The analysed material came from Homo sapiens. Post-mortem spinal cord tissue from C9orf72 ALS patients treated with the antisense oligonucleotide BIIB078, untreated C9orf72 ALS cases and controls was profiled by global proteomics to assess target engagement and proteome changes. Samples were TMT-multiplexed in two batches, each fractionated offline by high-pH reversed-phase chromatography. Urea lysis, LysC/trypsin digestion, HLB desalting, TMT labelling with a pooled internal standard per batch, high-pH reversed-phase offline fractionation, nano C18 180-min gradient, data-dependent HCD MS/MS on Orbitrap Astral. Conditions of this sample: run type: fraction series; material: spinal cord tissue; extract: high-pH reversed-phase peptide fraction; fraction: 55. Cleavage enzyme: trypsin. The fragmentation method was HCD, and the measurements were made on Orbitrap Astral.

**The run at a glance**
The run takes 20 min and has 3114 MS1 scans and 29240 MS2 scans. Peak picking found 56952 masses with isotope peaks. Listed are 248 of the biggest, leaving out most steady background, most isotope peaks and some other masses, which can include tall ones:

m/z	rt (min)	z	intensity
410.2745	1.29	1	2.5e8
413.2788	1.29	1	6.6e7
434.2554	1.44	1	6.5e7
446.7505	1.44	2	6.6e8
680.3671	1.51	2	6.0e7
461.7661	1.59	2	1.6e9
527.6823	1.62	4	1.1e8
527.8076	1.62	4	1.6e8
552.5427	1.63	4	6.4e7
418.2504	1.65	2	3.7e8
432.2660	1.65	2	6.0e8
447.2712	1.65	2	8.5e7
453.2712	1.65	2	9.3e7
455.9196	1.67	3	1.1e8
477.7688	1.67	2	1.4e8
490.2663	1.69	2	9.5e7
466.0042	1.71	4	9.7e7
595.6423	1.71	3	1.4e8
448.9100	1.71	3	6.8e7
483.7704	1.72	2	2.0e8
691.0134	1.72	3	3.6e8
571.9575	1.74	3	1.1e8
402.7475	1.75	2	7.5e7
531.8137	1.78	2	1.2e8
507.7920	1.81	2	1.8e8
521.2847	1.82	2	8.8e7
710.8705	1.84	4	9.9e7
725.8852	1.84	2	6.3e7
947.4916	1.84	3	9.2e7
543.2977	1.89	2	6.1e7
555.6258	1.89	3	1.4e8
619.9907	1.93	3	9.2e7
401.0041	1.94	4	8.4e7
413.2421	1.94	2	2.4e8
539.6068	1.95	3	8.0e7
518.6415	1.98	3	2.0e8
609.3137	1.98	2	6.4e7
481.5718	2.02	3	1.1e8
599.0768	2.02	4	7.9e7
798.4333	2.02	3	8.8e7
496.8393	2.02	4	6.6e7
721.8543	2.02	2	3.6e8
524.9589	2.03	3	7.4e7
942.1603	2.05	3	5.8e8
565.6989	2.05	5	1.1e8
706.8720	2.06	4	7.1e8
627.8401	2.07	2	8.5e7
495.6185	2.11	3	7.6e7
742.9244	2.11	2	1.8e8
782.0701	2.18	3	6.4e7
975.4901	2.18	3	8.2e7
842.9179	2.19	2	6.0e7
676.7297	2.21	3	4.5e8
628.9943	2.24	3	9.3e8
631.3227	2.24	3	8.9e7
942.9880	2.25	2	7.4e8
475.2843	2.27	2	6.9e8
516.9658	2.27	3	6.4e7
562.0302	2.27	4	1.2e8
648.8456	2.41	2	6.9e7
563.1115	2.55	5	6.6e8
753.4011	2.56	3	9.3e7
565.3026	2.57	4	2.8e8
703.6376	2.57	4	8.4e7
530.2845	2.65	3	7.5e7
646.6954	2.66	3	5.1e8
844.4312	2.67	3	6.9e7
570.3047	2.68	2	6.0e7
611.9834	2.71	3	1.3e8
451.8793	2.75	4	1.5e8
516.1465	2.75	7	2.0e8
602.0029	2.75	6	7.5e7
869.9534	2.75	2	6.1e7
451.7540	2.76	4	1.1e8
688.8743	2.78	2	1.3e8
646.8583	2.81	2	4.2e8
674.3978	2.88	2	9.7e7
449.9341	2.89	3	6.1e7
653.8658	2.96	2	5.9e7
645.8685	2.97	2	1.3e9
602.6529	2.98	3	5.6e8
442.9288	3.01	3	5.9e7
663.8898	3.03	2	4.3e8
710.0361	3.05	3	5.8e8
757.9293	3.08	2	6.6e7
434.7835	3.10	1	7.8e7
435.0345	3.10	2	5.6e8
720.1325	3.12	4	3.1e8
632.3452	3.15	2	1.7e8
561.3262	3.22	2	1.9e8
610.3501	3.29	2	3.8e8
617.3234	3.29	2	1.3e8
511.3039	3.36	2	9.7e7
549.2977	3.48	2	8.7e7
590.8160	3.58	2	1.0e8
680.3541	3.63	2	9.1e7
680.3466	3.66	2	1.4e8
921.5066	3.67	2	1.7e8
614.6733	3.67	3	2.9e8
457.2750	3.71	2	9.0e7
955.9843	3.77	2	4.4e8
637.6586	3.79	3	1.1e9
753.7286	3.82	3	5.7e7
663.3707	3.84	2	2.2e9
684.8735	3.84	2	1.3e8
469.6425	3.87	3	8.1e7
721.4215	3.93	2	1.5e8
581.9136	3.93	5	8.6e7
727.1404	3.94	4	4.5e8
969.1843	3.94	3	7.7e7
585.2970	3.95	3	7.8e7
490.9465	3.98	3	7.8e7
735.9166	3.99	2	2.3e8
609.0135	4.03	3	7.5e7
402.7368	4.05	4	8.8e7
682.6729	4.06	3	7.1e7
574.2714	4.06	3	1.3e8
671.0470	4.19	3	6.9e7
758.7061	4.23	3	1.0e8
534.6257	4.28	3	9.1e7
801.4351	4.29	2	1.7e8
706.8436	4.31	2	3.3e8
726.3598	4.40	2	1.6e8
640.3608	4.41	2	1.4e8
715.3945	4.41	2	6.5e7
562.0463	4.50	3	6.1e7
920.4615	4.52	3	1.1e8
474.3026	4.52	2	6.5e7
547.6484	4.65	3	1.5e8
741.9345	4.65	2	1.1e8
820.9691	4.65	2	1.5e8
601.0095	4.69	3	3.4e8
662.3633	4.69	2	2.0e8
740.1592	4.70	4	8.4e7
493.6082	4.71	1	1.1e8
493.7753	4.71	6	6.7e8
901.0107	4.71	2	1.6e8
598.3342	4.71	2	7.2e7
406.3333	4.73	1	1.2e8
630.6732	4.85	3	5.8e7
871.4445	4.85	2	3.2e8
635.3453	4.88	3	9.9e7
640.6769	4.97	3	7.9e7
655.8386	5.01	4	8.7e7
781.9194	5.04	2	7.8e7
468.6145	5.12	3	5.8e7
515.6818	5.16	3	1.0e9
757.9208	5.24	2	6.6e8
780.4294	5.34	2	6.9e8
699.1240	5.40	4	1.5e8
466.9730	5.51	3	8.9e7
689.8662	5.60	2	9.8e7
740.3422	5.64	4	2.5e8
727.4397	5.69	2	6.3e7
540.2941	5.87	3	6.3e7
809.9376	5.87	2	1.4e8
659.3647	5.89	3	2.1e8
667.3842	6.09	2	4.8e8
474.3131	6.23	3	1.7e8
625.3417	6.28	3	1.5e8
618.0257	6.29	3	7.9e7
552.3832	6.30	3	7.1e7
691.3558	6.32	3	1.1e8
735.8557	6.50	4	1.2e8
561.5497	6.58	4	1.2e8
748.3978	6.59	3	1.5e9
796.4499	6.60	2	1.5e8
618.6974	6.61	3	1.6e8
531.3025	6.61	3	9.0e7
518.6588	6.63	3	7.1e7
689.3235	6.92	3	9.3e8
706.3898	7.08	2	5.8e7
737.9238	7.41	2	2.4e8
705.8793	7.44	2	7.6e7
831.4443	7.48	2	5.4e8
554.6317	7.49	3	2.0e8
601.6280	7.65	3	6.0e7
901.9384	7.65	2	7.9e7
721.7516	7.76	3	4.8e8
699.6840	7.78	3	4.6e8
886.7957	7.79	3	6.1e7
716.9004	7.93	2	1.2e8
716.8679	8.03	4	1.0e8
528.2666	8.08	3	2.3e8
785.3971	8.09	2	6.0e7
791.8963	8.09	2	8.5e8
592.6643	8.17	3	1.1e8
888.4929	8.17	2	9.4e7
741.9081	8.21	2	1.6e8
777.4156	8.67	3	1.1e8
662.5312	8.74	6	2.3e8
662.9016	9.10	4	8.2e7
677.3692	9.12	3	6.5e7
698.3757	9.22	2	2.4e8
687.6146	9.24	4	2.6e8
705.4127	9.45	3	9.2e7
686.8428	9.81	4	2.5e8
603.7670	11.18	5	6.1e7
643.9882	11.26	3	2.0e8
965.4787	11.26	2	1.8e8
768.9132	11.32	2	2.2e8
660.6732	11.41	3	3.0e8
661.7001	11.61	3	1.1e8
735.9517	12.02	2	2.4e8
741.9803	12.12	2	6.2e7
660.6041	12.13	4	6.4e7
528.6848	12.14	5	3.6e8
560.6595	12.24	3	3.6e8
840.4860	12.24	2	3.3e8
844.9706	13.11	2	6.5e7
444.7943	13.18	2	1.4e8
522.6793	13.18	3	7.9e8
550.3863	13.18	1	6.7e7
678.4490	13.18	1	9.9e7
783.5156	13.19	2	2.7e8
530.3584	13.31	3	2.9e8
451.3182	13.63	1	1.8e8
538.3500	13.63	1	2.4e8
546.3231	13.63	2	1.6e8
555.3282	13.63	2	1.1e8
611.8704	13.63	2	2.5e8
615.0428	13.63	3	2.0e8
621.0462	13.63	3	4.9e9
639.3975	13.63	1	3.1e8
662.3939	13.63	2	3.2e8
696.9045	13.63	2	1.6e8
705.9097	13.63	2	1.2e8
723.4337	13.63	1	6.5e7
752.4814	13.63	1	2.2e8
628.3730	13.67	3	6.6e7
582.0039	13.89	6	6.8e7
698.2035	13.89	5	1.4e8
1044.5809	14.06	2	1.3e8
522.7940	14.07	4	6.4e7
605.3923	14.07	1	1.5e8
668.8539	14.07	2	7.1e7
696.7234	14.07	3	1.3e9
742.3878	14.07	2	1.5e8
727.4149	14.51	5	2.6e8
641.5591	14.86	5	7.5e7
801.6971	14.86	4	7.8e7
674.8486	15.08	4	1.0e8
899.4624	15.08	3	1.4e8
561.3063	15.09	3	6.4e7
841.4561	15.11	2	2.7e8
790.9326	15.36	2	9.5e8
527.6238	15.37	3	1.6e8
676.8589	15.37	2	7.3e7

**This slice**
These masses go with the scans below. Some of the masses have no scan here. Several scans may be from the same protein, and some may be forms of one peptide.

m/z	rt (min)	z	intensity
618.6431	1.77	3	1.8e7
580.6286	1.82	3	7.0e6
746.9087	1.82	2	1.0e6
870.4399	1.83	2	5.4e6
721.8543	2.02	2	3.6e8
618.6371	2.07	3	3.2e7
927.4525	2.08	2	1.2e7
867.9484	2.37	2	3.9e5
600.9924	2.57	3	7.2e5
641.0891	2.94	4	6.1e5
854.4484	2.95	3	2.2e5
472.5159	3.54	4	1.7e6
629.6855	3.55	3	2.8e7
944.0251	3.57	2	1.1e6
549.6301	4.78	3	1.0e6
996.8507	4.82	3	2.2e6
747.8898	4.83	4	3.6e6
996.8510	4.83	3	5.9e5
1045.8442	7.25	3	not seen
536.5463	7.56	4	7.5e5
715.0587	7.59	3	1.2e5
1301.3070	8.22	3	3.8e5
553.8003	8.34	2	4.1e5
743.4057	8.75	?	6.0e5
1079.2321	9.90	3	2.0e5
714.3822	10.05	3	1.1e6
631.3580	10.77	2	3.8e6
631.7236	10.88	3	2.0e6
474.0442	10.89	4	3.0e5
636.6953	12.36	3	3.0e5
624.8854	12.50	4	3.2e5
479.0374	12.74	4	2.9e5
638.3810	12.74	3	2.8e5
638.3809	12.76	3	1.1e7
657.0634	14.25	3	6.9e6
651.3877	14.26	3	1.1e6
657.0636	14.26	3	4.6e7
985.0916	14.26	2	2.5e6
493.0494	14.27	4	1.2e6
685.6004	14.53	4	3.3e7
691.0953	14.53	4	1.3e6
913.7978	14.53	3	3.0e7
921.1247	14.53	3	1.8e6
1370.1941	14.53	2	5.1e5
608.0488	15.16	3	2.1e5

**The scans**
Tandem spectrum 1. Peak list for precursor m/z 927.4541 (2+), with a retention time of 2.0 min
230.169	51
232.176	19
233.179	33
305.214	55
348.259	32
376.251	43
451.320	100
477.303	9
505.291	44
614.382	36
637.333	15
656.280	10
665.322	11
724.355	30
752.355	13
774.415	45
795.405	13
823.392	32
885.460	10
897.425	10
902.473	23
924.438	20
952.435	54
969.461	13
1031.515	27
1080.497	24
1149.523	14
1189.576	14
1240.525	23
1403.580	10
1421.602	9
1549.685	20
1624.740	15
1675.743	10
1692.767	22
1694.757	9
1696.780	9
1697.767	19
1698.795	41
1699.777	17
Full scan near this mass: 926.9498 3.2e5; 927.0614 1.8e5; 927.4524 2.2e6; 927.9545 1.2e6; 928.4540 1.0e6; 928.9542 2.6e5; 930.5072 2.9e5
Best hit: [+304.2071]-AEC[+57.0215]SAEQC[+57.0215]YK[+304.2071] [0.99]
Source protein: NADP-dependent malic enzyme (ME1, P48163)
Peak labels: {"305.214": "tag ion", "348.259": "a1", "376.251": "b1", "451.320": "y1", "477.303": "a2", "505.291": "b2", "614.382": "y2", "637.333": "a3", "665.322": "b3", "752.355": "b4", "774.415": "y3", "823.392": "b5", "902.473": "y4", "924.438": "a6", "952.435": "b6", "1031.515": "y5", "1080.497": "b7", "1189.576": "y7", "1240.525": "b8", "1403.580": "b9"}

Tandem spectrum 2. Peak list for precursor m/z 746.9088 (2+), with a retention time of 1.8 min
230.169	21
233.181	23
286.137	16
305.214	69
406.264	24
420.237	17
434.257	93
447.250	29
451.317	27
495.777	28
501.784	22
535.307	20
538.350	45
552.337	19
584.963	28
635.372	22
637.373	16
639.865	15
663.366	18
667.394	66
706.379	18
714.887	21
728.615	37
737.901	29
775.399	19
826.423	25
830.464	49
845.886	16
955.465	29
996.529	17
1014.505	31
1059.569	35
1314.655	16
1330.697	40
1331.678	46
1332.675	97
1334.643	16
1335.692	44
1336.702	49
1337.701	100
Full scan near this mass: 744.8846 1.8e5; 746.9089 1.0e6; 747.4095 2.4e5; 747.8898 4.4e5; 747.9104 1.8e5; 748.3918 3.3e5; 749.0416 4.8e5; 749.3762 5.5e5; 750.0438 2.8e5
Best hit: [+304.2071]-ETQYESK[+304.2071] [0.99]
Source protein: 14-3-3 protein gamma (YWHAG, P61981)
Peak labels: {"305.214": "tag ion", "406.264": "a1", "434.257": "b1", "451.317": "y1", "535.307": "b2", "538.350": "y2", "635.372": "a3", "663.366": "b3", "667.394": "y3", "737.901": "p-H2O(2+)", "826.423": "b4", "830.464": "y4", "955.465": "b5", "1059.569": "y6"}

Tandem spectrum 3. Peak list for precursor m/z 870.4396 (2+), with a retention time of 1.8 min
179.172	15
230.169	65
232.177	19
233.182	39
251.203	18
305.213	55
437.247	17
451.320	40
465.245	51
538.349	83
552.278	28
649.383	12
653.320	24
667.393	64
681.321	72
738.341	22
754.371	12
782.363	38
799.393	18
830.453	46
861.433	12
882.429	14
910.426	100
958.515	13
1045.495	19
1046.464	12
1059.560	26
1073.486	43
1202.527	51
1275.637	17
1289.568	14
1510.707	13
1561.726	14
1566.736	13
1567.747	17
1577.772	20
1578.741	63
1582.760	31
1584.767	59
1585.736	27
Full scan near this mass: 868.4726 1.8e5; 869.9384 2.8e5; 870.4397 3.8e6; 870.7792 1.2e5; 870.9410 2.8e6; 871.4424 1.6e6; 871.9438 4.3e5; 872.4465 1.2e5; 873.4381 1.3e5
Against scan 2, this peptide measures about 247.06 Da heavier. The two peak together, so the shorter may have broken off the longer in the ion source. Recurring here: scan 2's y1, y2, y3, y4 and y6. Shifted by that mass: that scan's b1 to 681.321 (b3 here), b2 to 782.363 (b4 here), b3 to 910.426 (b5 here), b4 to 1073.486 (b6 here), b5 to 1202.527 (b7 here).
Best hit: [+304.2071]-C[+57.0215]SETQYESK[+304.2071] [0.99]
Source protein: 14-3-3 protein gamma (YWHAG, P61981)
Peak labels: {"305.213": "tag ion", "437.247": "a1", "451.320": "y1", "465.245": "b1", "538.349": "y2", "552.278": "b2", "649.383": "y3-H2O", "653.320": "a3", "667.393": "y3", "681.321": "b3", "754.371": "a4", "782.363": "b4", "830.453": "y4", "861.433": "p-H2O(2+)", "882.429": "a5", "910.426": "b5", "958.515": "y5", "1045.495": "a6", "1059.560": "y6", "1073.486": "b6", "1202.527": "b7", "1275.637": "y8", "1289.568": "b8"}

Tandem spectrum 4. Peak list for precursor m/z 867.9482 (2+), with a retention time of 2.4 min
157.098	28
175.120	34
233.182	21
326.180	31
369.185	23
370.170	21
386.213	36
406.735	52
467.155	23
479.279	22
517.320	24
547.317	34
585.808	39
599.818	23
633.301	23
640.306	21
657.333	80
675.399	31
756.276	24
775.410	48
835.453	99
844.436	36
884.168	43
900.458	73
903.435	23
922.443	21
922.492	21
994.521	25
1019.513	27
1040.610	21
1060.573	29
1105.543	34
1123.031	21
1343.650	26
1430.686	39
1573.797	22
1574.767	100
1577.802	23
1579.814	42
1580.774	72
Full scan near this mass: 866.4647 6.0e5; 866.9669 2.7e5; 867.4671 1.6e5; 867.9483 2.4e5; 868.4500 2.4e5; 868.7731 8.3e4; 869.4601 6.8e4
Best hit: [+304.2071]-SSQLDSGVPSSPGGR [0.99]
Source protein: Ubiquitin carboxyl-terminal hydrolase 31 (USP31, Q70CQ4)
Peak labels: {"175.120": "y1", "369.185": "y4-NH3", "386.213": "y4", "479.279": "b2", "640.306": "y7-NH3", "657.333": "y7", "835.453": "b5", "900.458": "y10", "922.492": "b6", "1060.573": "b8-H2O", "1343.650": "y14"}

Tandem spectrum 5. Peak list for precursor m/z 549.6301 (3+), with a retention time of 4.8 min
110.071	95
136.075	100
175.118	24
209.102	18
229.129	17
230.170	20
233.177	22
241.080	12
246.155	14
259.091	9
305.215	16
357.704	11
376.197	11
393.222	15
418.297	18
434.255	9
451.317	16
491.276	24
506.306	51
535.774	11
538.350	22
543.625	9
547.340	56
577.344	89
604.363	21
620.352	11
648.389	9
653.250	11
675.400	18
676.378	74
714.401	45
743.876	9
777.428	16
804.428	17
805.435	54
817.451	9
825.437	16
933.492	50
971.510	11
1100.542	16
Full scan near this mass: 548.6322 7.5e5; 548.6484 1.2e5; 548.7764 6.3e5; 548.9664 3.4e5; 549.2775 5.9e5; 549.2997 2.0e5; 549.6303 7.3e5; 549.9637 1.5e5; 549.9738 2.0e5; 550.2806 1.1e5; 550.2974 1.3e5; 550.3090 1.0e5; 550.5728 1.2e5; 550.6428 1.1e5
Best hit: [+304.2071]-LEEEQHALFAR [0.99]
Source protein: Isoform 4 of Inhibitor of nuclear factor kappa-B kinase-interacting protein (IKBIP, Q70UQ0-4)
Peak labels: {"110.071": "immonium H", "175.118": "y1", "209.102": "internal HA", "229.129": "y2-NH3", "241.080": "internal EE-H2O", "246.155": "y2", "259.091": "internal EE", "305.215": "tag ion", "357.704": "y6(2+)", "376.197": "y3-NH3", "393.222": "y3", "418.297": "b1", "506.306": "y4", "535.774": "b6(2+)", "543.625": "p-H2O(3+)", "547.340": "b2", "577.344": "y5", "648.389": "a3", "676.378": "b3", "714.401": "y6", "825.437": "y7-NH3", "933.492": "b5", "971.510": "y8", "1100.542": "y9"}

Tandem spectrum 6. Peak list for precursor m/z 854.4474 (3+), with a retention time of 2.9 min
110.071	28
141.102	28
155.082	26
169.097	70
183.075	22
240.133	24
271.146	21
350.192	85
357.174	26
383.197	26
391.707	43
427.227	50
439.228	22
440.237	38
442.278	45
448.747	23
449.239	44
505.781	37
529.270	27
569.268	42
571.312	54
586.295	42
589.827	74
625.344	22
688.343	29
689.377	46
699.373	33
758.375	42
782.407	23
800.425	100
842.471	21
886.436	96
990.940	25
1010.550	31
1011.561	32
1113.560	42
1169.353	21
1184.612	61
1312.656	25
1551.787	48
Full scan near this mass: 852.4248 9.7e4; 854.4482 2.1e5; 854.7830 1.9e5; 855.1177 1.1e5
Best hit: [+304.2071]-HEQTPLPAAQAQVQATGPEAGR [0.99]
Source protein: Microtubule-associated protein 6 (MAP6, Q96JE9)
Peak labels: {"110.071": "immonium H", "141.102": "internal PA-CO", "155.082": "internal GP", "169.097": "internal PA", "240.133": "internal PAA", "350.192": "b3(2+)", "391.707": "b4-H2O(2+)", "427.227": "internal QAQV", "439.228": "internal PAAQA", "440.237": "b5-H2O(2+)", "442.278": "b1", "449.239": "b5(2+)", "505.781": "b6(2+)", "529.270": "y5", "569.268": "y6-NH3", "571.312": "b2", "586.295": "y6", "589.827": "b8(2+)", "625.344": "b9(2+)", "689.377": "b10(2+)", "699.373": "b3", "758.375": "y8", "782.407": "b4-H2O", "800.425": "b4", "886.436": "y9", "1010.550": "b6", "1011.561": "b6 13C", "1113.560": "y11", "1184.612": "y12", "1312.656": "y13", "1551.787": "y16"}

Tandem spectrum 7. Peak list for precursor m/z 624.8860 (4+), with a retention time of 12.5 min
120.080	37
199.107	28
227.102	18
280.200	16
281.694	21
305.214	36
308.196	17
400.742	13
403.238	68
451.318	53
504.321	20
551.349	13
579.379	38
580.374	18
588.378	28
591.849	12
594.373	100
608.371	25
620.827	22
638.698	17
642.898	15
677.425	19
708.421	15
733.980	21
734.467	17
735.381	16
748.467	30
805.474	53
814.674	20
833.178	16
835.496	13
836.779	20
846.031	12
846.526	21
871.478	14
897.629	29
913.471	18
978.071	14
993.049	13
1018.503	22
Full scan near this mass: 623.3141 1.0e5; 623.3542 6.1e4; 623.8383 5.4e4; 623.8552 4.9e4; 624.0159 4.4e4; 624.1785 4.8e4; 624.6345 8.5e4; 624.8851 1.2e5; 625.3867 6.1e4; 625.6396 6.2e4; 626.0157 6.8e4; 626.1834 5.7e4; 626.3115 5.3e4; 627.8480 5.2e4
Best hit: [+304.2071]-VFGFK[+304.2071]PPIPVPEQK[+304.2071] as its M+1 isotope [0.99]
Source protein: Glucose 1,6-bisphosphate synthase (PGM2L1, Q6PCE3)
Peak labels: {"120.080": "immonium F", "199.107": "internal PE-CO", "227.102": "internal PE", "305.214": "tag ion", "308.196": "internal PPI", "403.238": "y4(2+)", "451.318": "y1", "551.349": "b2", "579.379": "y2", "580.374": "a3", "594.373": "b5(2+)", "608.371": "b3", "642.898": "b6(2+)", "677.425": "internal FK[+304.2071]P", "708.421": "y3", "805.474": "y4", "846.031": "b10(2+)", "846.526": "b10(2+) 13C"}

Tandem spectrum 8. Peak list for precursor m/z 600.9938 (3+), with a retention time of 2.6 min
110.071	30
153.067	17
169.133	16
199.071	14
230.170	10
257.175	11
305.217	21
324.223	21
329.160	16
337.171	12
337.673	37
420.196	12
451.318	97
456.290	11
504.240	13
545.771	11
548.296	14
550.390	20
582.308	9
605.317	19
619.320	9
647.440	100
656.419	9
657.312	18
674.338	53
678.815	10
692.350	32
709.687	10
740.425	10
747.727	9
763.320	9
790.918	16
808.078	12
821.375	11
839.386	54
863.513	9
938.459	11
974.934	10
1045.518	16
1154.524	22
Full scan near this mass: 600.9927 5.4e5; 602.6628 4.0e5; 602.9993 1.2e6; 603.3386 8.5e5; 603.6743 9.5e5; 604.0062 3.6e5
Best hit: [+304.2071]-N[+0.9840]QGSM[+15.9949]VSEPVK[+304.2071] [0.85]; or [+304.2071]-NQ[+0.9840]GSM[+15.9949]VSEPVK[+304.2071] [0.10]
Source protein: Microtubule-associated protein 6 (MAP6, Q96JE9)
Peak labels (best match): {"324.223": "y3(2+)", "451.318": "y1", "548.296": "b2", "550.390": "y2", "605.317": "b3", "647.440": "y3", "674.338": "b4-H2O", "692.350": "b4", "821.375": "b5-H2O", "839.386": "b5", "863.513": "y5", "938.459": "b6", "1154.524": "b8"}

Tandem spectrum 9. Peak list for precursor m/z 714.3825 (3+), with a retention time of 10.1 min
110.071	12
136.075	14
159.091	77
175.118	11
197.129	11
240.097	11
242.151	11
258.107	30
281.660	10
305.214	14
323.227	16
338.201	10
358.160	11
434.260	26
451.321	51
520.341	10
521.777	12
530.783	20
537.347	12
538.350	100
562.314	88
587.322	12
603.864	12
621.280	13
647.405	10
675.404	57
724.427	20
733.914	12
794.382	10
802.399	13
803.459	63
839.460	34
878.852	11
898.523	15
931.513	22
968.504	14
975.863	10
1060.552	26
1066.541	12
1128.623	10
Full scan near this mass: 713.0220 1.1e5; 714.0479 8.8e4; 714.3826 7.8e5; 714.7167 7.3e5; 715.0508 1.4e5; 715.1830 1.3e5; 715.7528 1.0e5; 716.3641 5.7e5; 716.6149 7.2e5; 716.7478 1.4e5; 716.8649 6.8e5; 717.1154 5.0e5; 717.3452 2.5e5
Best hit: [+304.2071]-EQLQQEIEDWSK[+304.2071] [0.99]
Source protein: Transport and Golgi organization protein 1 homolog (MIA3, Q5JRA6)
Peak labels: {"159.091": "immonium W", "240.097": "internal QE-H2O", "242.151": "internal QL", "258.107": "internal QE", "305.214": "tag ion", "358.160": "internal IED", "434.260": "b1", "451.321": "y1", "520.341": "y2-H2O", "538.350": "y2", "562.314": "b2", "647.405": "a3", "675.404": "b3", "724.427": "y3", "803.459": "b4", "839.460": "y4", "931.513": "b5", "968.504": "y5", "1060.552": "b6"}

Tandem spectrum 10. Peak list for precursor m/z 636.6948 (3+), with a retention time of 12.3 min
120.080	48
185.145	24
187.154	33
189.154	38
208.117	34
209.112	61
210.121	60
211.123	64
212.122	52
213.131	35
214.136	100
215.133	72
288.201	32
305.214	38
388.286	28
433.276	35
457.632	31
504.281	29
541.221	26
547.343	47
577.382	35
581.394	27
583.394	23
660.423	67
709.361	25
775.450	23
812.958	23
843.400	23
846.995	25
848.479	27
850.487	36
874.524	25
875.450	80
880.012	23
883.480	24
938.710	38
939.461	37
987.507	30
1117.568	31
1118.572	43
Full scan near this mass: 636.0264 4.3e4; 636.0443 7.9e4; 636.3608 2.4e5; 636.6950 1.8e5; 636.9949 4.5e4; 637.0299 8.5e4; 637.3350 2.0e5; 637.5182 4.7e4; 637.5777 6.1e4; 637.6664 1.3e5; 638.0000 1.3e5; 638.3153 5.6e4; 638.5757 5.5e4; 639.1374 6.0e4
Best hit: no confident match

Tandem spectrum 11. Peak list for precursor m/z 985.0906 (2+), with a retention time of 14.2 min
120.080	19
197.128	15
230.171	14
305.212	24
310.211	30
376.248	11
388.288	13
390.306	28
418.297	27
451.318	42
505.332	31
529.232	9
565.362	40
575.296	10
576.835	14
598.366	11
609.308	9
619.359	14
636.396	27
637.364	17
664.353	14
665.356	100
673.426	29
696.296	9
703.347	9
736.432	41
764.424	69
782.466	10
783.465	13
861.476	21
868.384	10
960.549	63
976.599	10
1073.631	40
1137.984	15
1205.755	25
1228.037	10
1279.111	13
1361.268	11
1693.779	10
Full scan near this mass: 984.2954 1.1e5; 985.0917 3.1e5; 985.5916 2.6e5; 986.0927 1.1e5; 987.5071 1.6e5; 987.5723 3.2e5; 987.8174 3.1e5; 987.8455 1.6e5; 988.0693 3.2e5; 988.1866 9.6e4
Best hit: [+304.2071]-LSC[+57.0215]VPVLIFANK[+304.2071] [0.99]
Source protein: ADP-ribosylation factor-like protein 3 (ARL3, P36405)
Peak labels: {"120.080": "immonium F", "197.128": "internal VP", "305.212": "tag ion", "310.211": "internal PVL", "390.306": "a1", "418.297": "b1", "451.318": "y1", "505.332": "b2", "565.362": "y2", "636.396": "y3", "637.364": "a3", "665.356": "b3", "736.432": "a4", "764.424": "b4", "783.465": "y4", "861.476": "b5", "960.549": "b6", "1073.631": "b7", "1205.755": "y8"}

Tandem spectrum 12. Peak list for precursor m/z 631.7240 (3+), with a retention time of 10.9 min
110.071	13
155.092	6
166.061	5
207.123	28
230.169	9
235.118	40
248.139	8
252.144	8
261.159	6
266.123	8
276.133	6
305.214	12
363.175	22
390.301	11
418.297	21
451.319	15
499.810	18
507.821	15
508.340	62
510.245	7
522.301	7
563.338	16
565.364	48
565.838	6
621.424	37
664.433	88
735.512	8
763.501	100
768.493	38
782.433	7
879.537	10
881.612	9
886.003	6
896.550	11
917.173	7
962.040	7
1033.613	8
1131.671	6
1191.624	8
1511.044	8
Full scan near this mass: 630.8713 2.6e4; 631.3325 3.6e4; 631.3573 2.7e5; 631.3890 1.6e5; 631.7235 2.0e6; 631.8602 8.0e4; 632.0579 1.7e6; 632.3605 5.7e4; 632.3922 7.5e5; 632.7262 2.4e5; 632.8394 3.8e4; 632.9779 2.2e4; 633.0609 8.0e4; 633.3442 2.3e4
Best hit: [+304.2071]-IFVVPHQFIGK[+304.2071] [0.99]
Source protein: Glycerol-3-phosphate dehydrogenase [NAD(+)], cytoplasmic (GPD1, P21695)
Peak labels: {"110.071": "immonium H", "207.123": "internal PH-CO", "235.118": "internal PH", "248.139": "internal QF-CO", "261.159": "internal FI", "266.123": "internal HQ", "276.133": "internal QF", "305.214": "tag ion", "363.175": "internal PHQ", "390.301": "a1", "418.297": "b1", "451.319": "y1", "508.340": "y2", "510.245": "internal PHQF", "563.338": "b7(2+)", "565.364": "b2", "565.838": "y7(2+)", "621.424": "y3", "664.433": "b3", "735.512": "a4", "763.501": "b4", "768.493": "y4", "896.550": "y5", "1033.613": "y6"}

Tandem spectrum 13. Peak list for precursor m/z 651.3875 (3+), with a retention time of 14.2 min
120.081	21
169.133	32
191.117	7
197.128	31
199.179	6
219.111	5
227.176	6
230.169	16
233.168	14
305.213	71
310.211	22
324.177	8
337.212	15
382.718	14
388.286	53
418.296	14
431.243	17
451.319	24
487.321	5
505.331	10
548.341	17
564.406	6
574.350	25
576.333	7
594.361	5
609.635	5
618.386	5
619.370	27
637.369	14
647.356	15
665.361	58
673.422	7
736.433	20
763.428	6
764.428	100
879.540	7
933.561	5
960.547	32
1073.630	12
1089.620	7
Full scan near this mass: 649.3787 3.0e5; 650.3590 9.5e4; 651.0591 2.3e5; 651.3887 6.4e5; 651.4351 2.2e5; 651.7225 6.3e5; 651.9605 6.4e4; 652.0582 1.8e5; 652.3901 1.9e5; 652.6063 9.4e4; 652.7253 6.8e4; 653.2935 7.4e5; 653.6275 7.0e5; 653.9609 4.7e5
Compared with scan 11, the neutral mass is about 17.03 Da lighter. Recurring here: scan 11's b1, b2, b3, b4, b6, b7 and y1. Moved by the same mass: scan 11's y2 to 548.341, y3 to 619.370.
Best hit: [+304.2071]-LSC[+57.0215]VPVLIFAN[-17.0265]K[+304.2071] [0.75]
Source protein: ADP-ribosylation factor-like protein 3 (ARL3, P36405), if the peptide is right
Peak labels: {"120.081": "immonium F", "169.133": "internal VP-CO", "191.117": "internal FA-CO", "197.128": "internal VP", "199.179": "internal LI-CO", "219.111": "internal FA", "227.176": "internal LI", "305.213": "tag ion", "310.211": "internal PVL", "418.296": "b1", "451.319": "y1", "487.321": "b2-H2O", "505.331": "b2", "548.341": "y2", "619.370": "y3", "637.369": "a3", "647.356": "b3-H2O", "665.361": "b3", "736.433": "a4", "764.428": "b4", "960.547": "b6", "1073.630": "b7"}

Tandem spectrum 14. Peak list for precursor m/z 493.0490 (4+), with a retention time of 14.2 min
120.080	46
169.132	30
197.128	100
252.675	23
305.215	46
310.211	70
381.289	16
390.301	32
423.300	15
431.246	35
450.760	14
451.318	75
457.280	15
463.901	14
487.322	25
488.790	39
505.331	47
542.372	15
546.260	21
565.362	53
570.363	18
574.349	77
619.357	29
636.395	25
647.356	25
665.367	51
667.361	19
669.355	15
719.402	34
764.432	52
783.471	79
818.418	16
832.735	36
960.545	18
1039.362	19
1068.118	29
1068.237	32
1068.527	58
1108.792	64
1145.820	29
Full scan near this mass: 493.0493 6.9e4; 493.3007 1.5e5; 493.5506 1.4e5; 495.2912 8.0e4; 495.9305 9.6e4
Same neutral mass as scan 11, at another charge and at about the same time. Shared peaks include scan 11's b2, b3, b4, b6, y1, y2, y3 and y4.
Best hit: [+304.2071]-LSC[+57.0215]VPVLIFANK[+304.2071] [0.99]
Source protein: ADP-ribosylation factor-like protein 3 (ARL3, P36405)
Peak labels: {"120.080": "immonium F", "305.215": "tag ion", "310.211": "internal PVL", "390.301": "a1", "451.318": "y1", "487.322": "b2-H2O", "488.790": "p-NH3(4+)", "505.331": "b2", "565.362": "y2", "570.363": "internal PVLIF", "636.395": "y3", "647.356": "b3-H2O", "665.367": "b3", "764.432": "b4", "783.471": "y4", "960.545": "b6"}

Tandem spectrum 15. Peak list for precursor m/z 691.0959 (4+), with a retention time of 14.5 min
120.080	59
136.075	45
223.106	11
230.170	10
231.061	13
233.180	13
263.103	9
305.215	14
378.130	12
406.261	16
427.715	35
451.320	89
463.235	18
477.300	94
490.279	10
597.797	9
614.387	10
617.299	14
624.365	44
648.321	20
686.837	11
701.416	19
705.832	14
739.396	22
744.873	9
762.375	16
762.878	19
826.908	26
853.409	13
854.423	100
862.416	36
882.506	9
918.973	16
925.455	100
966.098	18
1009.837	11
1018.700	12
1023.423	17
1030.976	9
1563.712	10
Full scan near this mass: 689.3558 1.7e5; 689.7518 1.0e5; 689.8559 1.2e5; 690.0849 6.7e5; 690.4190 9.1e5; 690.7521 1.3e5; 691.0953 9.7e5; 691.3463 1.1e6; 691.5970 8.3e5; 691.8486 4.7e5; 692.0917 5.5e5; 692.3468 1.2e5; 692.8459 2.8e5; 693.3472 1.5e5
Best hit: unknown

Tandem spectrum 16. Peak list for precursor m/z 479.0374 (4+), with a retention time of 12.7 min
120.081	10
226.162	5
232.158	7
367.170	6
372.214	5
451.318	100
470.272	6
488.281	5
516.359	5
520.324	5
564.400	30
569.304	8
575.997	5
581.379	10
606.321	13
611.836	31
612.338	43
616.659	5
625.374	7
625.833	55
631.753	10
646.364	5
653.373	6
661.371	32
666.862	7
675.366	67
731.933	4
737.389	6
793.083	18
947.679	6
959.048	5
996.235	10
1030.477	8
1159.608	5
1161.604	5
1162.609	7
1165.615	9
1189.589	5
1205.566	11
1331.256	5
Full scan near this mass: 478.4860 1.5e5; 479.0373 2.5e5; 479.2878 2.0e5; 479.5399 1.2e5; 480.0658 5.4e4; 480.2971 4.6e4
Best hit: [+304.2071]-WDFMRPIVLK[+304.2071] [0.98]
Source protein: Cullin-5 (CUL5, Q93034)
Peak labels: {"120.081": "immonium F", "226.162": "y1(2+)", "451.318": "y1", "564.400": "y2", "606.321": "b2", "625.833": "b7(2+)", "675.366": "b8(2+)"}

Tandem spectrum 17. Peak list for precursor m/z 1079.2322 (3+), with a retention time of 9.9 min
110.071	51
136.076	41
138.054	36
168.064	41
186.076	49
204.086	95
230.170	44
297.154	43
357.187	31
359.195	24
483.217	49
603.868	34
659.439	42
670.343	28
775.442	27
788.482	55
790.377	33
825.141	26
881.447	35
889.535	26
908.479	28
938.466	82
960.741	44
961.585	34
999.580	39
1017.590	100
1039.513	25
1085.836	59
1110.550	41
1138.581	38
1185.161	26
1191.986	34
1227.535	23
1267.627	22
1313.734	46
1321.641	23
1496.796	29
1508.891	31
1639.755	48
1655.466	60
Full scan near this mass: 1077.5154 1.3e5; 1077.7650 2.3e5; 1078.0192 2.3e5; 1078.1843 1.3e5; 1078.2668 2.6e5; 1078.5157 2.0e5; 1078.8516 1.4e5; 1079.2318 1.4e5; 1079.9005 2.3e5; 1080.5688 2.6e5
Best hit: [+304.2071]-AVAIETQPAQ[+0.9840]GELDAVARATGPAPGPTGER [0.55]; or [+304.2071]-AVAIETQPAQGELDAVARATGPAPGPTGER as its M+1 isotope [0.35]
Source protein: Microtubule-associated protein 6 (MAP6, Q96JE9)
Peak labels (best match): {"297.154": "internal QPA", "659.439": "b4", "788.482": "b5", "881.447": "y9", "889.535": "b6", "938.466": "y10", "999.580": "b7-H2O", "1017.590": "b7", "1039.513": "y11", "1110.550": "y12"}

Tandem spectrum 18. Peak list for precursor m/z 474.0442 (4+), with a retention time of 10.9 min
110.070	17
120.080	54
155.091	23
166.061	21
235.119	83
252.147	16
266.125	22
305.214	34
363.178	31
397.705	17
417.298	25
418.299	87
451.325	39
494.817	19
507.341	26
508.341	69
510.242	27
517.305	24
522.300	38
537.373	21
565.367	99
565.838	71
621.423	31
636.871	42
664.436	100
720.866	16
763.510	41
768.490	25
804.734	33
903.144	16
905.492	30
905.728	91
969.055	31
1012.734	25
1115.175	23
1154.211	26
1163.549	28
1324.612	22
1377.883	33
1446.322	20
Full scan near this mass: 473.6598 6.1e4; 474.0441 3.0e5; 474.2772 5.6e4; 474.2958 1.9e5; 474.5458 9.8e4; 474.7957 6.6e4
The same neutral mass as scan 12, in a different charge state and at about the same time. The peaks in common include scan 12's b2, b3, b4, y1, y2, y3, y4 and y7(2+).
Best hit: [+304.2071]-IFVVPHQFIGK[+304.2071] [0.99]
Source protein: Glycerol-3-phosphate dehydrogenase [NAD(+)], cytoplasmic (GPD1, P21695)
Peak labels: {"110.070": "immonium H", "120.080": "immonium F", "235.119": "internal PH", "266.125": "internal HQ", "305.214": "tag ion", "363.178": "internal PHQ", "418.299": "b1", "451.325": "y1", "508.341": "y2", "510.242": "internal PHQF", "517.305": "y6(2+)", "537.373": "a2", "565.367": "b2", "565.838": "y7(2+)", "621.423": "y3", "636.871": "b8(2+)", "664.436": "b3", "763.510": "b4", "768.490": "y4"}

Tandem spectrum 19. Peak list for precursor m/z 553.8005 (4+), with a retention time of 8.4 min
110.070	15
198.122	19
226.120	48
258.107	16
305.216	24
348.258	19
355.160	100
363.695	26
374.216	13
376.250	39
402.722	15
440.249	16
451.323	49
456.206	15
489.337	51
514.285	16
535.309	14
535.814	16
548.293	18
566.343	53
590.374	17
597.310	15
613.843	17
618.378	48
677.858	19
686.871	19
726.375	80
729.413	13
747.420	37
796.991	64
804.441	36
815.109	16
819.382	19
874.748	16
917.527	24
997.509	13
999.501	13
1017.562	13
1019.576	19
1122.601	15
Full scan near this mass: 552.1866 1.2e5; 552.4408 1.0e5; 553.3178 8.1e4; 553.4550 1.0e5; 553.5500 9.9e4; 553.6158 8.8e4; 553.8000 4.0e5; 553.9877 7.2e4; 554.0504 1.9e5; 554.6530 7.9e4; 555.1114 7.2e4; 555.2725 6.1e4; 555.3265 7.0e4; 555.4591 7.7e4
Best hit: [+304.2071]-ALEEGLTPQEIC[+57.0215]DK[+304.2071] as its M+1 isotope [0.99]
Source protein: Methionine--tRNA ligase, cytoplasmic (MARS1, P56192)
Peak labels: {"198.122": "internal PQ-CO", "226.120": "internal PQ", "258.107": "internal QE", "305.216": "tag ion", "348.258": "a1", "355.160": "internal PQE", "363.695": "y3(2+)", "376.250": "b1", "440.249": "internal LTPQ", "451.323": "y1", "456.206": "internal TPQE", "489.337": "b2", "566.343": "y2", "590.374": "a3", "597.310": "y7(2+)", "618.378": "b3", "726.375": "y3", "729.413": "b4-H2O", "747.420": "b4", "804.441": "b5", "917.527": "b6"}

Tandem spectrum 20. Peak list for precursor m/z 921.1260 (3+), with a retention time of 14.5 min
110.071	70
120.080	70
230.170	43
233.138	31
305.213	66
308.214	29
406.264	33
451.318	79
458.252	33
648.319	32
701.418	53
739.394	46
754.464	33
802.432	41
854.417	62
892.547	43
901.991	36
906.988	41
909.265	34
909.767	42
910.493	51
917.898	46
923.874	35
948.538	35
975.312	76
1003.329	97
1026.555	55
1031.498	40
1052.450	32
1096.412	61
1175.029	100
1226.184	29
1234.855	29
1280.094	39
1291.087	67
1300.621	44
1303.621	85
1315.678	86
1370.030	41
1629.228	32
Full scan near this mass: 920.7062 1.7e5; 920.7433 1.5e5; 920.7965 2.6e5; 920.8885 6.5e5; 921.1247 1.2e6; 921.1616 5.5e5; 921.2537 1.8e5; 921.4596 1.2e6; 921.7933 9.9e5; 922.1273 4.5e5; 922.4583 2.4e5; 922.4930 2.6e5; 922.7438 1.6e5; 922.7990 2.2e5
Best hit: [+304.2071]-TAFDDAIAELDTLNEDSYK[+304.2071], carrying a sodium ion in place of a proton (+21.982 Da) at an undetermined site [0.40]
Source protein: 14-3-3 protein gamma (YWHAG, P61981), if the peptide is right
Peak labels: {"120.080": "immonium F", "305.213": "tag ion", "406.264": "b1", "451.318": "y1", "648.319": "y8(2+)", "701.418": "y3", "739.394": "b4", "854.417": "b5"}

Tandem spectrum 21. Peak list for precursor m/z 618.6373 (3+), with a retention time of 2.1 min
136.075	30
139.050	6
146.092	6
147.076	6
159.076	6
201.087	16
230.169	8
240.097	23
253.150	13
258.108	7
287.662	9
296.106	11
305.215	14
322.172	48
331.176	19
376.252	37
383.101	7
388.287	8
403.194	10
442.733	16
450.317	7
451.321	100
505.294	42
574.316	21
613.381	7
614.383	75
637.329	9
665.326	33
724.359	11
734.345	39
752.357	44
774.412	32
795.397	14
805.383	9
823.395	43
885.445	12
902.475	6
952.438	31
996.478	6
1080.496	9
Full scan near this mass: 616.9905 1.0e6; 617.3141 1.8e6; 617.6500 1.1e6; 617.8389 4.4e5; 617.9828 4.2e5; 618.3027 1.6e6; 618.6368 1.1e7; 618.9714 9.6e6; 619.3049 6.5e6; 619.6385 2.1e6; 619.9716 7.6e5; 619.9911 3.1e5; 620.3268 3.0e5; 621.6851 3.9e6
The same neutral mass as scan 1, in a different charge state and at about the same time. The peaks in common include that scan's b4, b5, b6, b7, y1, y2, y3 and y4.
Best hit: [+304.2071]-AEC[+57.0215]SAEQC[+57.0215]YK[+304.2071] [0.99]
Source protein: NADP-dependent malic enzyme (ME1, P48163)
Peak labels: {"136.075": "immonium Y", "159.076": "internal SA", "201.087": "internal AE", "240.097": "internal EQ-H2O", "258.108": "internal EQ", "305.215": "tag ion", "376.252": "b1", "451.321": "y1", "505.294": "b2", "614.383": "y2", "637.329": "a3", "665.326": "b3", "724.359": "a4", "734.345": "b4-H2O", "752.357": "b4", "774.412": "y3", "795.397": "a5", "805.383": "b5-H2O", "823.395": "b5", "885.445": "y4-NH3", "902.475": "y4", "952.438": "b6", "1080.496": "b7"}

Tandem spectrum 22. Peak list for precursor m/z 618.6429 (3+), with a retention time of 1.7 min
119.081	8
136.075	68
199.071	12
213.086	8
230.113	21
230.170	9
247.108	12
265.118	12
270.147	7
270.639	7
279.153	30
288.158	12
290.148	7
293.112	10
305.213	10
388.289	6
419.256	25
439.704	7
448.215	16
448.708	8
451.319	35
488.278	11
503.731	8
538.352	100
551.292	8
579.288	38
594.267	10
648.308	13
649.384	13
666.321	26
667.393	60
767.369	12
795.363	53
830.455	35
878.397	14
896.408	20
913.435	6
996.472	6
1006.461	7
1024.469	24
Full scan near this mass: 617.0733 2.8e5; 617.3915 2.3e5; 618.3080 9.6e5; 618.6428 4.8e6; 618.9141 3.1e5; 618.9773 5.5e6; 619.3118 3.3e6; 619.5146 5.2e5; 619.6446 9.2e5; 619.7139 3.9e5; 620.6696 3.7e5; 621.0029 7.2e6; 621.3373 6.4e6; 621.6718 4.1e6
Against scan 3, this peptide measures about 114.04 Da heavier. The peaks in common include scan 3's y1, y2, y3 and y4. Shifted by that mass: scan 3's b1 to 579.288 (b2 here), b2 to 666.321 (b3 here), b3 to 795.363 (b4 here), b4 to 896.408 (b5 here), b5 to 1024.469 (b6 here).
Best hit: [+304.2071]-NC[+57.0215]SETQYESK[+304.2071] [0.99]
Source protein: 14-3-3 protein gamma (YWHAG, P61981)
Peak labels: {"136.075": "immonium Y", "230.113": "internal TQ", "265.118": "internal YE-CO", "293.112": "internal YE", "305.213": "tag ion", "419.256": "b1", "451.319": "y1", "538.352": "y2", "551.292": "a2", "579.288": "b2", "648.308": "b3-H2O", "649.384": "y3-H2O", "666.321": "b3", "667.393": "y3", "767.369": "a4", "795.363": "b4", "830.455": "y4", "878.397": "b5-H2O", "896.408": "b5", "996.472": "a6", "1006.461": "b6-H2O", "1024.469": "b6"}

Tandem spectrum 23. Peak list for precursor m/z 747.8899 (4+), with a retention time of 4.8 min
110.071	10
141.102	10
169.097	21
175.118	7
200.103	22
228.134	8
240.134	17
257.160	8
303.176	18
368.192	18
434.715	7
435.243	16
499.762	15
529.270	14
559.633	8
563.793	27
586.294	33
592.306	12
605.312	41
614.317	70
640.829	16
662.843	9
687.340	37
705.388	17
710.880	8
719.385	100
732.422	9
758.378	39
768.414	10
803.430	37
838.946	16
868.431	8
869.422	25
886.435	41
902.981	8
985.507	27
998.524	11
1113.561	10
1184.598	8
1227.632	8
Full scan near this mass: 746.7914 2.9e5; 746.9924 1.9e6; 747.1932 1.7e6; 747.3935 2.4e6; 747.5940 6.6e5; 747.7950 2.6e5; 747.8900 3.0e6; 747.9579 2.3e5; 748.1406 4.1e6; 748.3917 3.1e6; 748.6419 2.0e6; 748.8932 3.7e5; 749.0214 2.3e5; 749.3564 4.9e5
Relative to scan 6, the neutral mass is about 427.21 Da heavier. Recurring here: scan 6's y5, y6, y8, y9, y11 and y12. Shifted by that mass, divided by the ion's charge: scan 6's b2 to 998.524 (b7 here), b3(2+) to 563.793 (b8(2+) here), b4 to 1227.632 (b9 here), b5(2+) to 662.843 (b10(2+) here), b6(2+) to 719.385 (b11(2+) here).
Best hit: [+304.2071]-AEGLGHEQTPLPAAQAQVQATGPEAGR [0.99]
Source protein: Microtubule-associated protein 6 (MAP6, Q96JE9)
Peak labels: {"110.071": "immonium H", "141.102": "internal PA-CO", "169.097": "internal PA", "175.118": "y1", "200.103": "internal AQ", "228.134": "internal QV", "240.134": "internal PAA", "303.176": "y3", "368.192": "internal PAAQ", "434.715": "y9-H2O(2+)", "435.243": "b6(2+)", "499.762": "b7(2+)", "529.270": "y5", "563.793": "b8(2+)", "586.294": "y6", "605.312": "b9-H2O(2+)", "614.317": "b9(2+)", "662.843": "b10(2+)", "687.340": "y7", "719.385": "b11(2+)", "732.422": "b5", "758.378": "y8", "803.430": "b13(2+)", "838.946": "b14(2+)", "868.431": "y9-H2O", "886.435": "y9", "902.981": "b15(2+)", "985.507": "y10", "998.524": "b7", "1113.561": "y11", "1184.598": "y12", "1227.632": "b9"}

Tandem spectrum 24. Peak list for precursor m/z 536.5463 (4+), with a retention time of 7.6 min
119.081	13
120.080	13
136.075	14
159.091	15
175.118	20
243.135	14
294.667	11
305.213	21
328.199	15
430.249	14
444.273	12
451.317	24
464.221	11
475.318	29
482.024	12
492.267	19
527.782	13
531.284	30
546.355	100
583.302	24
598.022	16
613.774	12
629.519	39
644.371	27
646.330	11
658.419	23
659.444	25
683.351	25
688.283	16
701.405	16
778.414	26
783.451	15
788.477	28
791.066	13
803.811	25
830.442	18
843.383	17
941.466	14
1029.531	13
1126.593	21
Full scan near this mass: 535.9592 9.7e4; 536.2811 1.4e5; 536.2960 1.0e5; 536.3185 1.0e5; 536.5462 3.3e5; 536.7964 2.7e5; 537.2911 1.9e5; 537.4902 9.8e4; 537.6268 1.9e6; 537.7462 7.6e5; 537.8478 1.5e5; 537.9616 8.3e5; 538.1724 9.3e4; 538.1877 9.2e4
Best hit: [+304.2071]-AVAIETQPAQGELDAVAR [0.99]
Source protein: Microtubule-associated protein 6 (MAP6, Q96JE9)
Peak labels: {"175.118": "y1", "243.135": "internal IE", "305.213": "tag ion", "328.199": "y3-NH3", "475.318": "b2", "531.284": "y5", "546.355": "b3", "644.371": "y6", "659.444": "b4", "788.477": "b5", "830.442": "y8", "941.466": "y9-NH3", "1029.531": "y10", "1126.593": "y11"}

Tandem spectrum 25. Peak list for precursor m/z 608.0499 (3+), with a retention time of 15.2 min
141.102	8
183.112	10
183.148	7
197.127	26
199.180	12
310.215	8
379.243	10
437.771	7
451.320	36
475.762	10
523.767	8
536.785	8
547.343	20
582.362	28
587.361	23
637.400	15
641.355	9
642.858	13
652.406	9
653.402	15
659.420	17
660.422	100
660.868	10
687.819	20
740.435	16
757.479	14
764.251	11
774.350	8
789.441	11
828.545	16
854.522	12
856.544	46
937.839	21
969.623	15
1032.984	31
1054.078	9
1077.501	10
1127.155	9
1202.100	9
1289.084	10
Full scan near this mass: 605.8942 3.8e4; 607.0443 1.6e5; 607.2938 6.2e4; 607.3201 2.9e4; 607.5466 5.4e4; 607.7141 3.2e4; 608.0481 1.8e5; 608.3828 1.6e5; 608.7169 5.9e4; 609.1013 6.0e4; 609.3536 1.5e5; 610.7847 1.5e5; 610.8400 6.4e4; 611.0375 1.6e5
Best hit: [+304.2071]-ELLPVLISAMK[+304.2071] [0.99]
Source protein: Vinculin (VCL, P18206)
Peak labels: {"197.127": "internal PV", "310.215": "internal LPV", "451.320": "y1", "547.343": "b2", "582.362": "y2", "653.402": "y3", "660.422": "b3", "740.435": "y4", "757.479": "b4", "856.544": "b5", "969.623": "b6"}

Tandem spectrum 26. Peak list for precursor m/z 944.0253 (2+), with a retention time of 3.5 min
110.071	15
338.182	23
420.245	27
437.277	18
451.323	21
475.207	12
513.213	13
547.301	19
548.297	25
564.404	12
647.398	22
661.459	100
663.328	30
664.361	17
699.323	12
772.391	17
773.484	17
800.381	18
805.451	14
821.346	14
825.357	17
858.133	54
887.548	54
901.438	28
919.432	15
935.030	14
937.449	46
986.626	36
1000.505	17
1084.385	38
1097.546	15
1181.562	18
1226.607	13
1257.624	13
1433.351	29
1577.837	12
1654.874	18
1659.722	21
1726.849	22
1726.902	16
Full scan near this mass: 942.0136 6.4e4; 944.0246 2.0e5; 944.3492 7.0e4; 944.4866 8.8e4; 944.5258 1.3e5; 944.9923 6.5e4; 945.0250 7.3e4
Best hit: [+304.2071]-DQDHTVPEPLK[+304.2071] [0.99]
Source protein: Microtubule-associated protein 6 (MAP6, Q96JE9)
Peak labels: {"110.071": "immonium H", "338.182": "internal HTV", "420.245": "b1", "451.323": "y1", "548.297": "b2", "564.404": "y2", "661.459": "y3", "663.328": "b3", "772.391": "a4", "773.484": "y4-NH3", "800.381": "b4", "887.548": "y5", "901.438": "b5", "935.030": "p-H2O(2+)", "986.626": "y6", "1000.505": "b6", "1097.546": "b7", "1226.607": "b8"}

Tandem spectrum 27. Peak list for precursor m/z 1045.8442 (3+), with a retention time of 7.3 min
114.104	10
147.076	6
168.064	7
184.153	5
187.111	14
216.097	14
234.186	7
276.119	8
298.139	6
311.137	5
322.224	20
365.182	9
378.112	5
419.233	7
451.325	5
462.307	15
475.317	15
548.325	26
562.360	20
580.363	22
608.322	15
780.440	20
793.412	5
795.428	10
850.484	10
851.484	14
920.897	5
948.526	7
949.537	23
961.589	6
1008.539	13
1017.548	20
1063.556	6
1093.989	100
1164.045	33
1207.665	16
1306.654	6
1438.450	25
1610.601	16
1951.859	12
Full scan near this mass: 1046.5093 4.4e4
Best hit: [+304.2071]-K[+304.2071]WSLEDDDDDEDDPAEAEK[+304.2071] as its M+1 isotope [0.90]
Source protein: Probable ATP-dependent RNA helicase DDX46 (DDX46, Q7L014)
Peak labels: {"298.139": "internal PAE", "451.325": "y1", "462.307": "b2(2+)", "562.360": "b4(2+)", "580.363": "y2", "780.440": "y4", "851.484": "y5", "948.526": "y6", "949.537": "y6 13C", "1063.556": "y7", "1093.989": "b13(2+)"}

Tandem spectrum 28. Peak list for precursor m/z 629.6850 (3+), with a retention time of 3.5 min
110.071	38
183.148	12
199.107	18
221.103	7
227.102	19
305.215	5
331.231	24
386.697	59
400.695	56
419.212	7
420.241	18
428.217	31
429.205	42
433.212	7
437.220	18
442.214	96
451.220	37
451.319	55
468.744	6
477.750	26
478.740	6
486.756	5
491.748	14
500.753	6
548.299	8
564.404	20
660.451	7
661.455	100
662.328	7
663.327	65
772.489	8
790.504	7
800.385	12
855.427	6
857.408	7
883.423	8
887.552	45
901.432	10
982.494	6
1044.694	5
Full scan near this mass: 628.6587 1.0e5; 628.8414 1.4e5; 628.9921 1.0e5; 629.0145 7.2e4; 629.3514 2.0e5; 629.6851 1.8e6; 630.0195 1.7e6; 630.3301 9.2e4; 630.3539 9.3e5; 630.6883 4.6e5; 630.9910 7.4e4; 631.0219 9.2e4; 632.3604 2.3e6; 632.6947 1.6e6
Same neutral mass as scan 26, at another charge and at about the same time. The peaks in common include scan 26's b2, b3, b4, b5, y1, y2, y3 and y5.
Best hit: [+304.2071]-DQDHTVPEPLK[+304.2071] [0.99]
Source protein: Microtubule-associated protein 6 (MAP6, Q96JE9)
Peak labels: {"110.071": "immonium H", "199.107": "internal PE-CO", "227.102": "internal PE", "305.215": "tag ion", "331.231": "y3(2+)", "400.695": "b4(2+)", "420.241": "b1", "442.214": "b5-H2O(2+)", "451.220": "b5(2+)", "451.319": "y1", "491.748": "b6-H2O(2+)", "500.753": "b6(2+)", "548.299": "b2", "564.404": "y2", "661.455": "y3", "662.328": "b9(2+)", "663.327": "b3", "772.489": "y4-H2O", "790.504": "y4", "800.385": "b4", "883.423": "b5-H2O", "887.552": "y5", "901.432": "b5", "982.494": "b6-H2O"}

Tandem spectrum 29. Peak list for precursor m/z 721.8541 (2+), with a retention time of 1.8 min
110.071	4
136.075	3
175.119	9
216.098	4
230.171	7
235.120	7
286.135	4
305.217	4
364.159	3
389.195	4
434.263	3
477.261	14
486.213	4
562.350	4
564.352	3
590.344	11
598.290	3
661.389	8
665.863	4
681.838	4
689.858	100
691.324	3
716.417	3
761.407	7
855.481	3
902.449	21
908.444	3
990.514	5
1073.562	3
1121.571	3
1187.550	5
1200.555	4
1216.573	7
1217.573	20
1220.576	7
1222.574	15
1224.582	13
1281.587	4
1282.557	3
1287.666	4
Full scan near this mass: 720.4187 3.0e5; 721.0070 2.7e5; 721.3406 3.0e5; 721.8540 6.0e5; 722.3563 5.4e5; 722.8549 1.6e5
Best hit: [+304.2071]-GDIASQNMM[+15.9949]R [0.75]; or [+304.2071]-GDIASQNM[+15.9949]MR [0.20]
Source protein: Collagen alpha-1(XII) chain (COL12A1, Q99715)
Peak labels (best match): {"175.119": "y1", "389.195": "y3-CH4SO", "477.261": "b2", "562.350": "a3", "590.344": "b3", "661.389": "b4", "689.858": "p-CH4SO(2+)", "902.449": "y8-CH4SO", "990.514": "b7"}

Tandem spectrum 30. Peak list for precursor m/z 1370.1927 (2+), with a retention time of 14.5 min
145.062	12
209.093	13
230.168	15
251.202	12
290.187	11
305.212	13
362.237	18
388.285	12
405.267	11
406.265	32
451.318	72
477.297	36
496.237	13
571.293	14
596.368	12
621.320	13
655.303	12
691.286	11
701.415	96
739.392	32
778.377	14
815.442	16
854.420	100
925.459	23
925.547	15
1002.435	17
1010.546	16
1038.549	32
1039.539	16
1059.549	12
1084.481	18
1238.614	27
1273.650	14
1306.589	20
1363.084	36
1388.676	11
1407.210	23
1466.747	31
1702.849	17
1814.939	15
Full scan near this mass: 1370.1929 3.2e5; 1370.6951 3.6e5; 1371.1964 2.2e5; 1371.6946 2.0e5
Best hit: [+304.2071]-TAFDDAIAELDTLNEDSYK[+304.2071] [0.99]
Source protein: 14-3-3 protein gamma (YWHAG, P61981)
Peak labels: {"305.212": "tag ion", "406.265": "b1", "451.318": "y1", "477.297": "b2", "596.368": "a3", "701.415": "y3", "739.392": "b4", "854.420": "b5", "925.459": "b6", "1010.546": "a7", "1038.549": "b7", "1238.614": "b9", "1273.650": "y8", "1388.676": "y9", "1466.747": "b11", "1814.939": "y13"}

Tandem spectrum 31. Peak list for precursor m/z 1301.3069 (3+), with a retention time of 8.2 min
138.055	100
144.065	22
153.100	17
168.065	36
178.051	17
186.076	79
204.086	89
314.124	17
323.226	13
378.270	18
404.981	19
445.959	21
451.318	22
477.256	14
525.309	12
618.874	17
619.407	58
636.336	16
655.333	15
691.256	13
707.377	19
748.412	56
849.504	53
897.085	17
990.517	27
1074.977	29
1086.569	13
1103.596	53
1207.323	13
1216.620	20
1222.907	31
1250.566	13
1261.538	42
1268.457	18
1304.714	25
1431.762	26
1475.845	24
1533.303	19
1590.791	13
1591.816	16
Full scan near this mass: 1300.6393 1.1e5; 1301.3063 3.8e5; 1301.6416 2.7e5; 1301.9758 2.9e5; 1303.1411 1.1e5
Best hit: [+304.2071]-ADGTVNQIEGEATPVNLTEPAK[+304.2071] carrying about 1038 Da of N-glycan of unsettled composition, taking the precursor as the M+1 isotope peak [0.90]
Source protein: Apolipoprotein D (APOD, P05090)
Peak labels: {"138.055": "oxonium HexNAc fragment", "144.065": "oxonium HexNAc fragment", "168.065": "oxonium HexNAc-2H2O", "186.076": "oxonium HexNAc-H2O", "204.086": "oxonium HexNAc", "451.318": "y1", "619.407": "y3", "748.412": "b5", "849.504": "y5", "990.517": "b7", "1086.569": "b8-NH3", "1103.596": "b8", "1431.762": "Y0(2+)", "1533.303": "Y1(2+)", "1590.791": "b13"}

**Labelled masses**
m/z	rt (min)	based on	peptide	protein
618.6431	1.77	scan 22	[+304.2071]-NC[+57.0215]SETQYESK[+304.2071]	YWHAG
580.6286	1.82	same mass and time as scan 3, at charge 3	[+304.2071]-C[+57.0215]SETQYESK[+304.2071]	YWHAG
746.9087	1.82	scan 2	[+304.2071]-ETQYESK[+304.2071]	YWHAG
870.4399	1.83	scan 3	[+304.2071]-C[+57.0215]SETQYESK[+304.2071]	YWHAG
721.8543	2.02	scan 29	[+304.2071]-GDIASQNMM[+15.9949]R (site uncertain)	COL12A1
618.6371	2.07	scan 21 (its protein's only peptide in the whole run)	[+304.2071]-AEC[+57.0215]SAEQC[+57.0215]YK[+304.2071]	ME1 (rests on one peptide)
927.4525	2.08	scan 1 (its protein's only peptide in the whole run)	[+304.2071]-AEC[+57.0215]SAEQC[+57.0215]YK[+304.2071]	ME1 (rests on one peptide)
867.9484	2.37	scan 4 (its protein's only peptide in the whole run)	[+304.2071]-SSQLDSGVPSSPGGR	USP31 (rests on one peptide)
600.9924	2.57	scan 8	[+304.2071]-N[+0.9840]QGSM[+15.9949]VSEPVK[+304.2071] (site uncertain)	MAP6
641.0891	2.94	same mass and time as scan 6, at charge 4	[+304.2071]-HEQTPLPAAQAQVQATGPEAGR	MAP6
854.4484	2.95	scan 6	[+304.2071]-HEQTPLPAAQAQVQATGPEAGR	MAP6
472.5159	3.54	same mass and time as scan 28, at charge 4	[+304.2071]-DQDHTVPEPLK[+304.2071]	MAP6
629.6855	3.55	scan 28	[+304.2071]-DQDHTVPEPLK[+304.2071]	MAP6
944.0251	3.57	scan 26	[+304.2071]-DQDHTVPEPLK[+304.2071]	MAP6
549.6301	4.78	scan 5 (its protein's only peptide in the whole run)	[+304.2071]-LEEEQHALFAR	IKBIP (rests on one peptide)
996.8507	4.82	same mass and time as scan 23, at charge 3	[+304.2071]-AEGLGHEQTPLPAAQAQVQATGPEAGR	MAP6
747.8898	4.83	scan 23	[+304.2071]-AEGLGHEQTPLPAAQAQVQATGPEAGR	MAP6
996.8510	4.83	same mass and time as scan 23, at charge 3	[+304.2071]-AEGLGHEQTPLPAAQAQVQATGPEAGR	MAP6
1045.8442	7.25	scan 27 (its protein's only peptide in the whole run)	[+304.2071]-K[+304.2071]WSLEDDDDDEDDPAEAEK[+304.2071] as its M+1 isotope	DDX46 (rests on one peptide)
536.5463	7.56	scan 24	[+304.2071]-AVAIETQPAQGELDAVAR	MAP6
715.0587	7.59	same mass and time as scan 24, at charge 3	[+304.2071]-AVAIETQPAQGELDAVAR	MAP6
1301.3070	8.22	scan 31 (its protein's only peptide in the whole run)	[+304.2071]-ADGTVNQIEGEATPVNLTEPAK[+304.2071] carrying about 1038 Da of N-glycan of unsettled composition, taking the precursor as the M+1 isotope peak	APOD (rests on one peptide)
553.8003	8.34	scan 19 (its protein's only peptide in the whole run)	[+304.2071]-ALEEGLTPQEIC[+57.0215]DK[+304.2071] as its M+1 isotope	MARS1 (rests on one peptide)
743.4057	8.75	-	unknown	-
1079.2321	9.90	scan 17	[+304.2071]-AVAIETQPAQ[+0.9840]GELDAVARATGPAPGPTGER (uncertain)	MAP6
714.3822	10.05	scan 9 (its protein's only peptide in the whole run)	[+304.2071]-EQLQQEIEDWSK[+304.2071]	MIA3 (rests on one peptide)
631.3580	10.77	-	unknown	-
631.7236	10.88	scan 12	[+304.2071]-IFVVPHQFIGK[+304.2071]	GPD1
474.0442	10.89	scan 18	[+304.2071]-IFVVPHQFIGK[+304.2071]	GPD1
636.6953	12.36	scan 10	unknown	-
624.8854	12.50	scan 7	[+304.2071]-VFGFK[+304.2071]PPIPVPEQK[+304.2071] as its M+1 isotope	PGM2L1
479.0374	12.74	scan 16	[+304.2071]-WDFMRPIVLK[+304.2071]	CUL5
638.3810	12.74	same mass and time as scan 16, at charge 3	[+304.2071]-WDFMRPIVLK[+304.2071]	CUL5
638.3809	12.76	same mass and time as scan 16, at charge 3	[+304.2071]-WDFMRPIVLK[+304.2071]	CUL5
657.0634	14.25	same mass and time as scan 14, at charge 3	[+304.2071]-LSC[+57.0215]VPVLIFANK[+304.2071]	ARL3
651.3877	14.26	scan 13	[+304.2071]-LSC[+57.0215]VPVLIFAN[-17.0265]K[+304.2071] (uncertain)	ARL3, if the peptide is right
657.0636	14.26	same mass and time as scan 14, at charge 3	[+304.2071]-LSC[+57.0215]VPVLIFANK[+304.2071]	ARL3
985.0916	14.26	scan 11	[+304.2071]-LSC[+57.0215]VPVLIFANK[+304.2071]	ARL3
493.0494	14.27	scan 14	[+304.2071]-LSC[+57.0215]VPVLIFANK[+304.2071]	ARL3
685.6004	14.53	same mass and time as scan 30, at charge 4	[+304.2071]-TAFDDAIAELDTLNEDSYK[+304.2071]	YWHAG
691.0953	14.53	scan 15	unknown	-
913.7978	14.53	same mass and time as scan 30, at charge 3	[+304.2071]-TAFDDAIAELDTLNEDSYK[+304.2071]	YWHAG
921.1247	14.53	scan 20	[+304.2071]-TAFDDAIAELDTLNEDSYK[+304.2071] with a sodium ion in place of a proton (+21.982 Da) (unlocalised) (only a guess)	YWHAG, if the peptide is right
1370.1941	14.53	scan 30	[+304.2071]-TAFDDAIAELDTLNEDSYK[+304.2071]	YWHAG
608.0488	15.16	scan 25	[+304.2071]-ELLPVLISAMK[+304.2071]	VCL

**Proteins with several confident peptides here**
- Scans 2, 3, 22 and 30: 4 peptides of 14-3-3 protein gamma (YWHAG, P61981). These scans cover residues 111-120 and 199-217 of its 247 residues. Scan 20 may belong here too.
- Scans 6, 8, 17, 23, 24, 26 and 28: 6 peptides of Microtubule-associated protein 6 (MAP6, Q96JE9). These scans cover residues 64-93, 251-277, 506-516 and 660-670 of its 813 residues.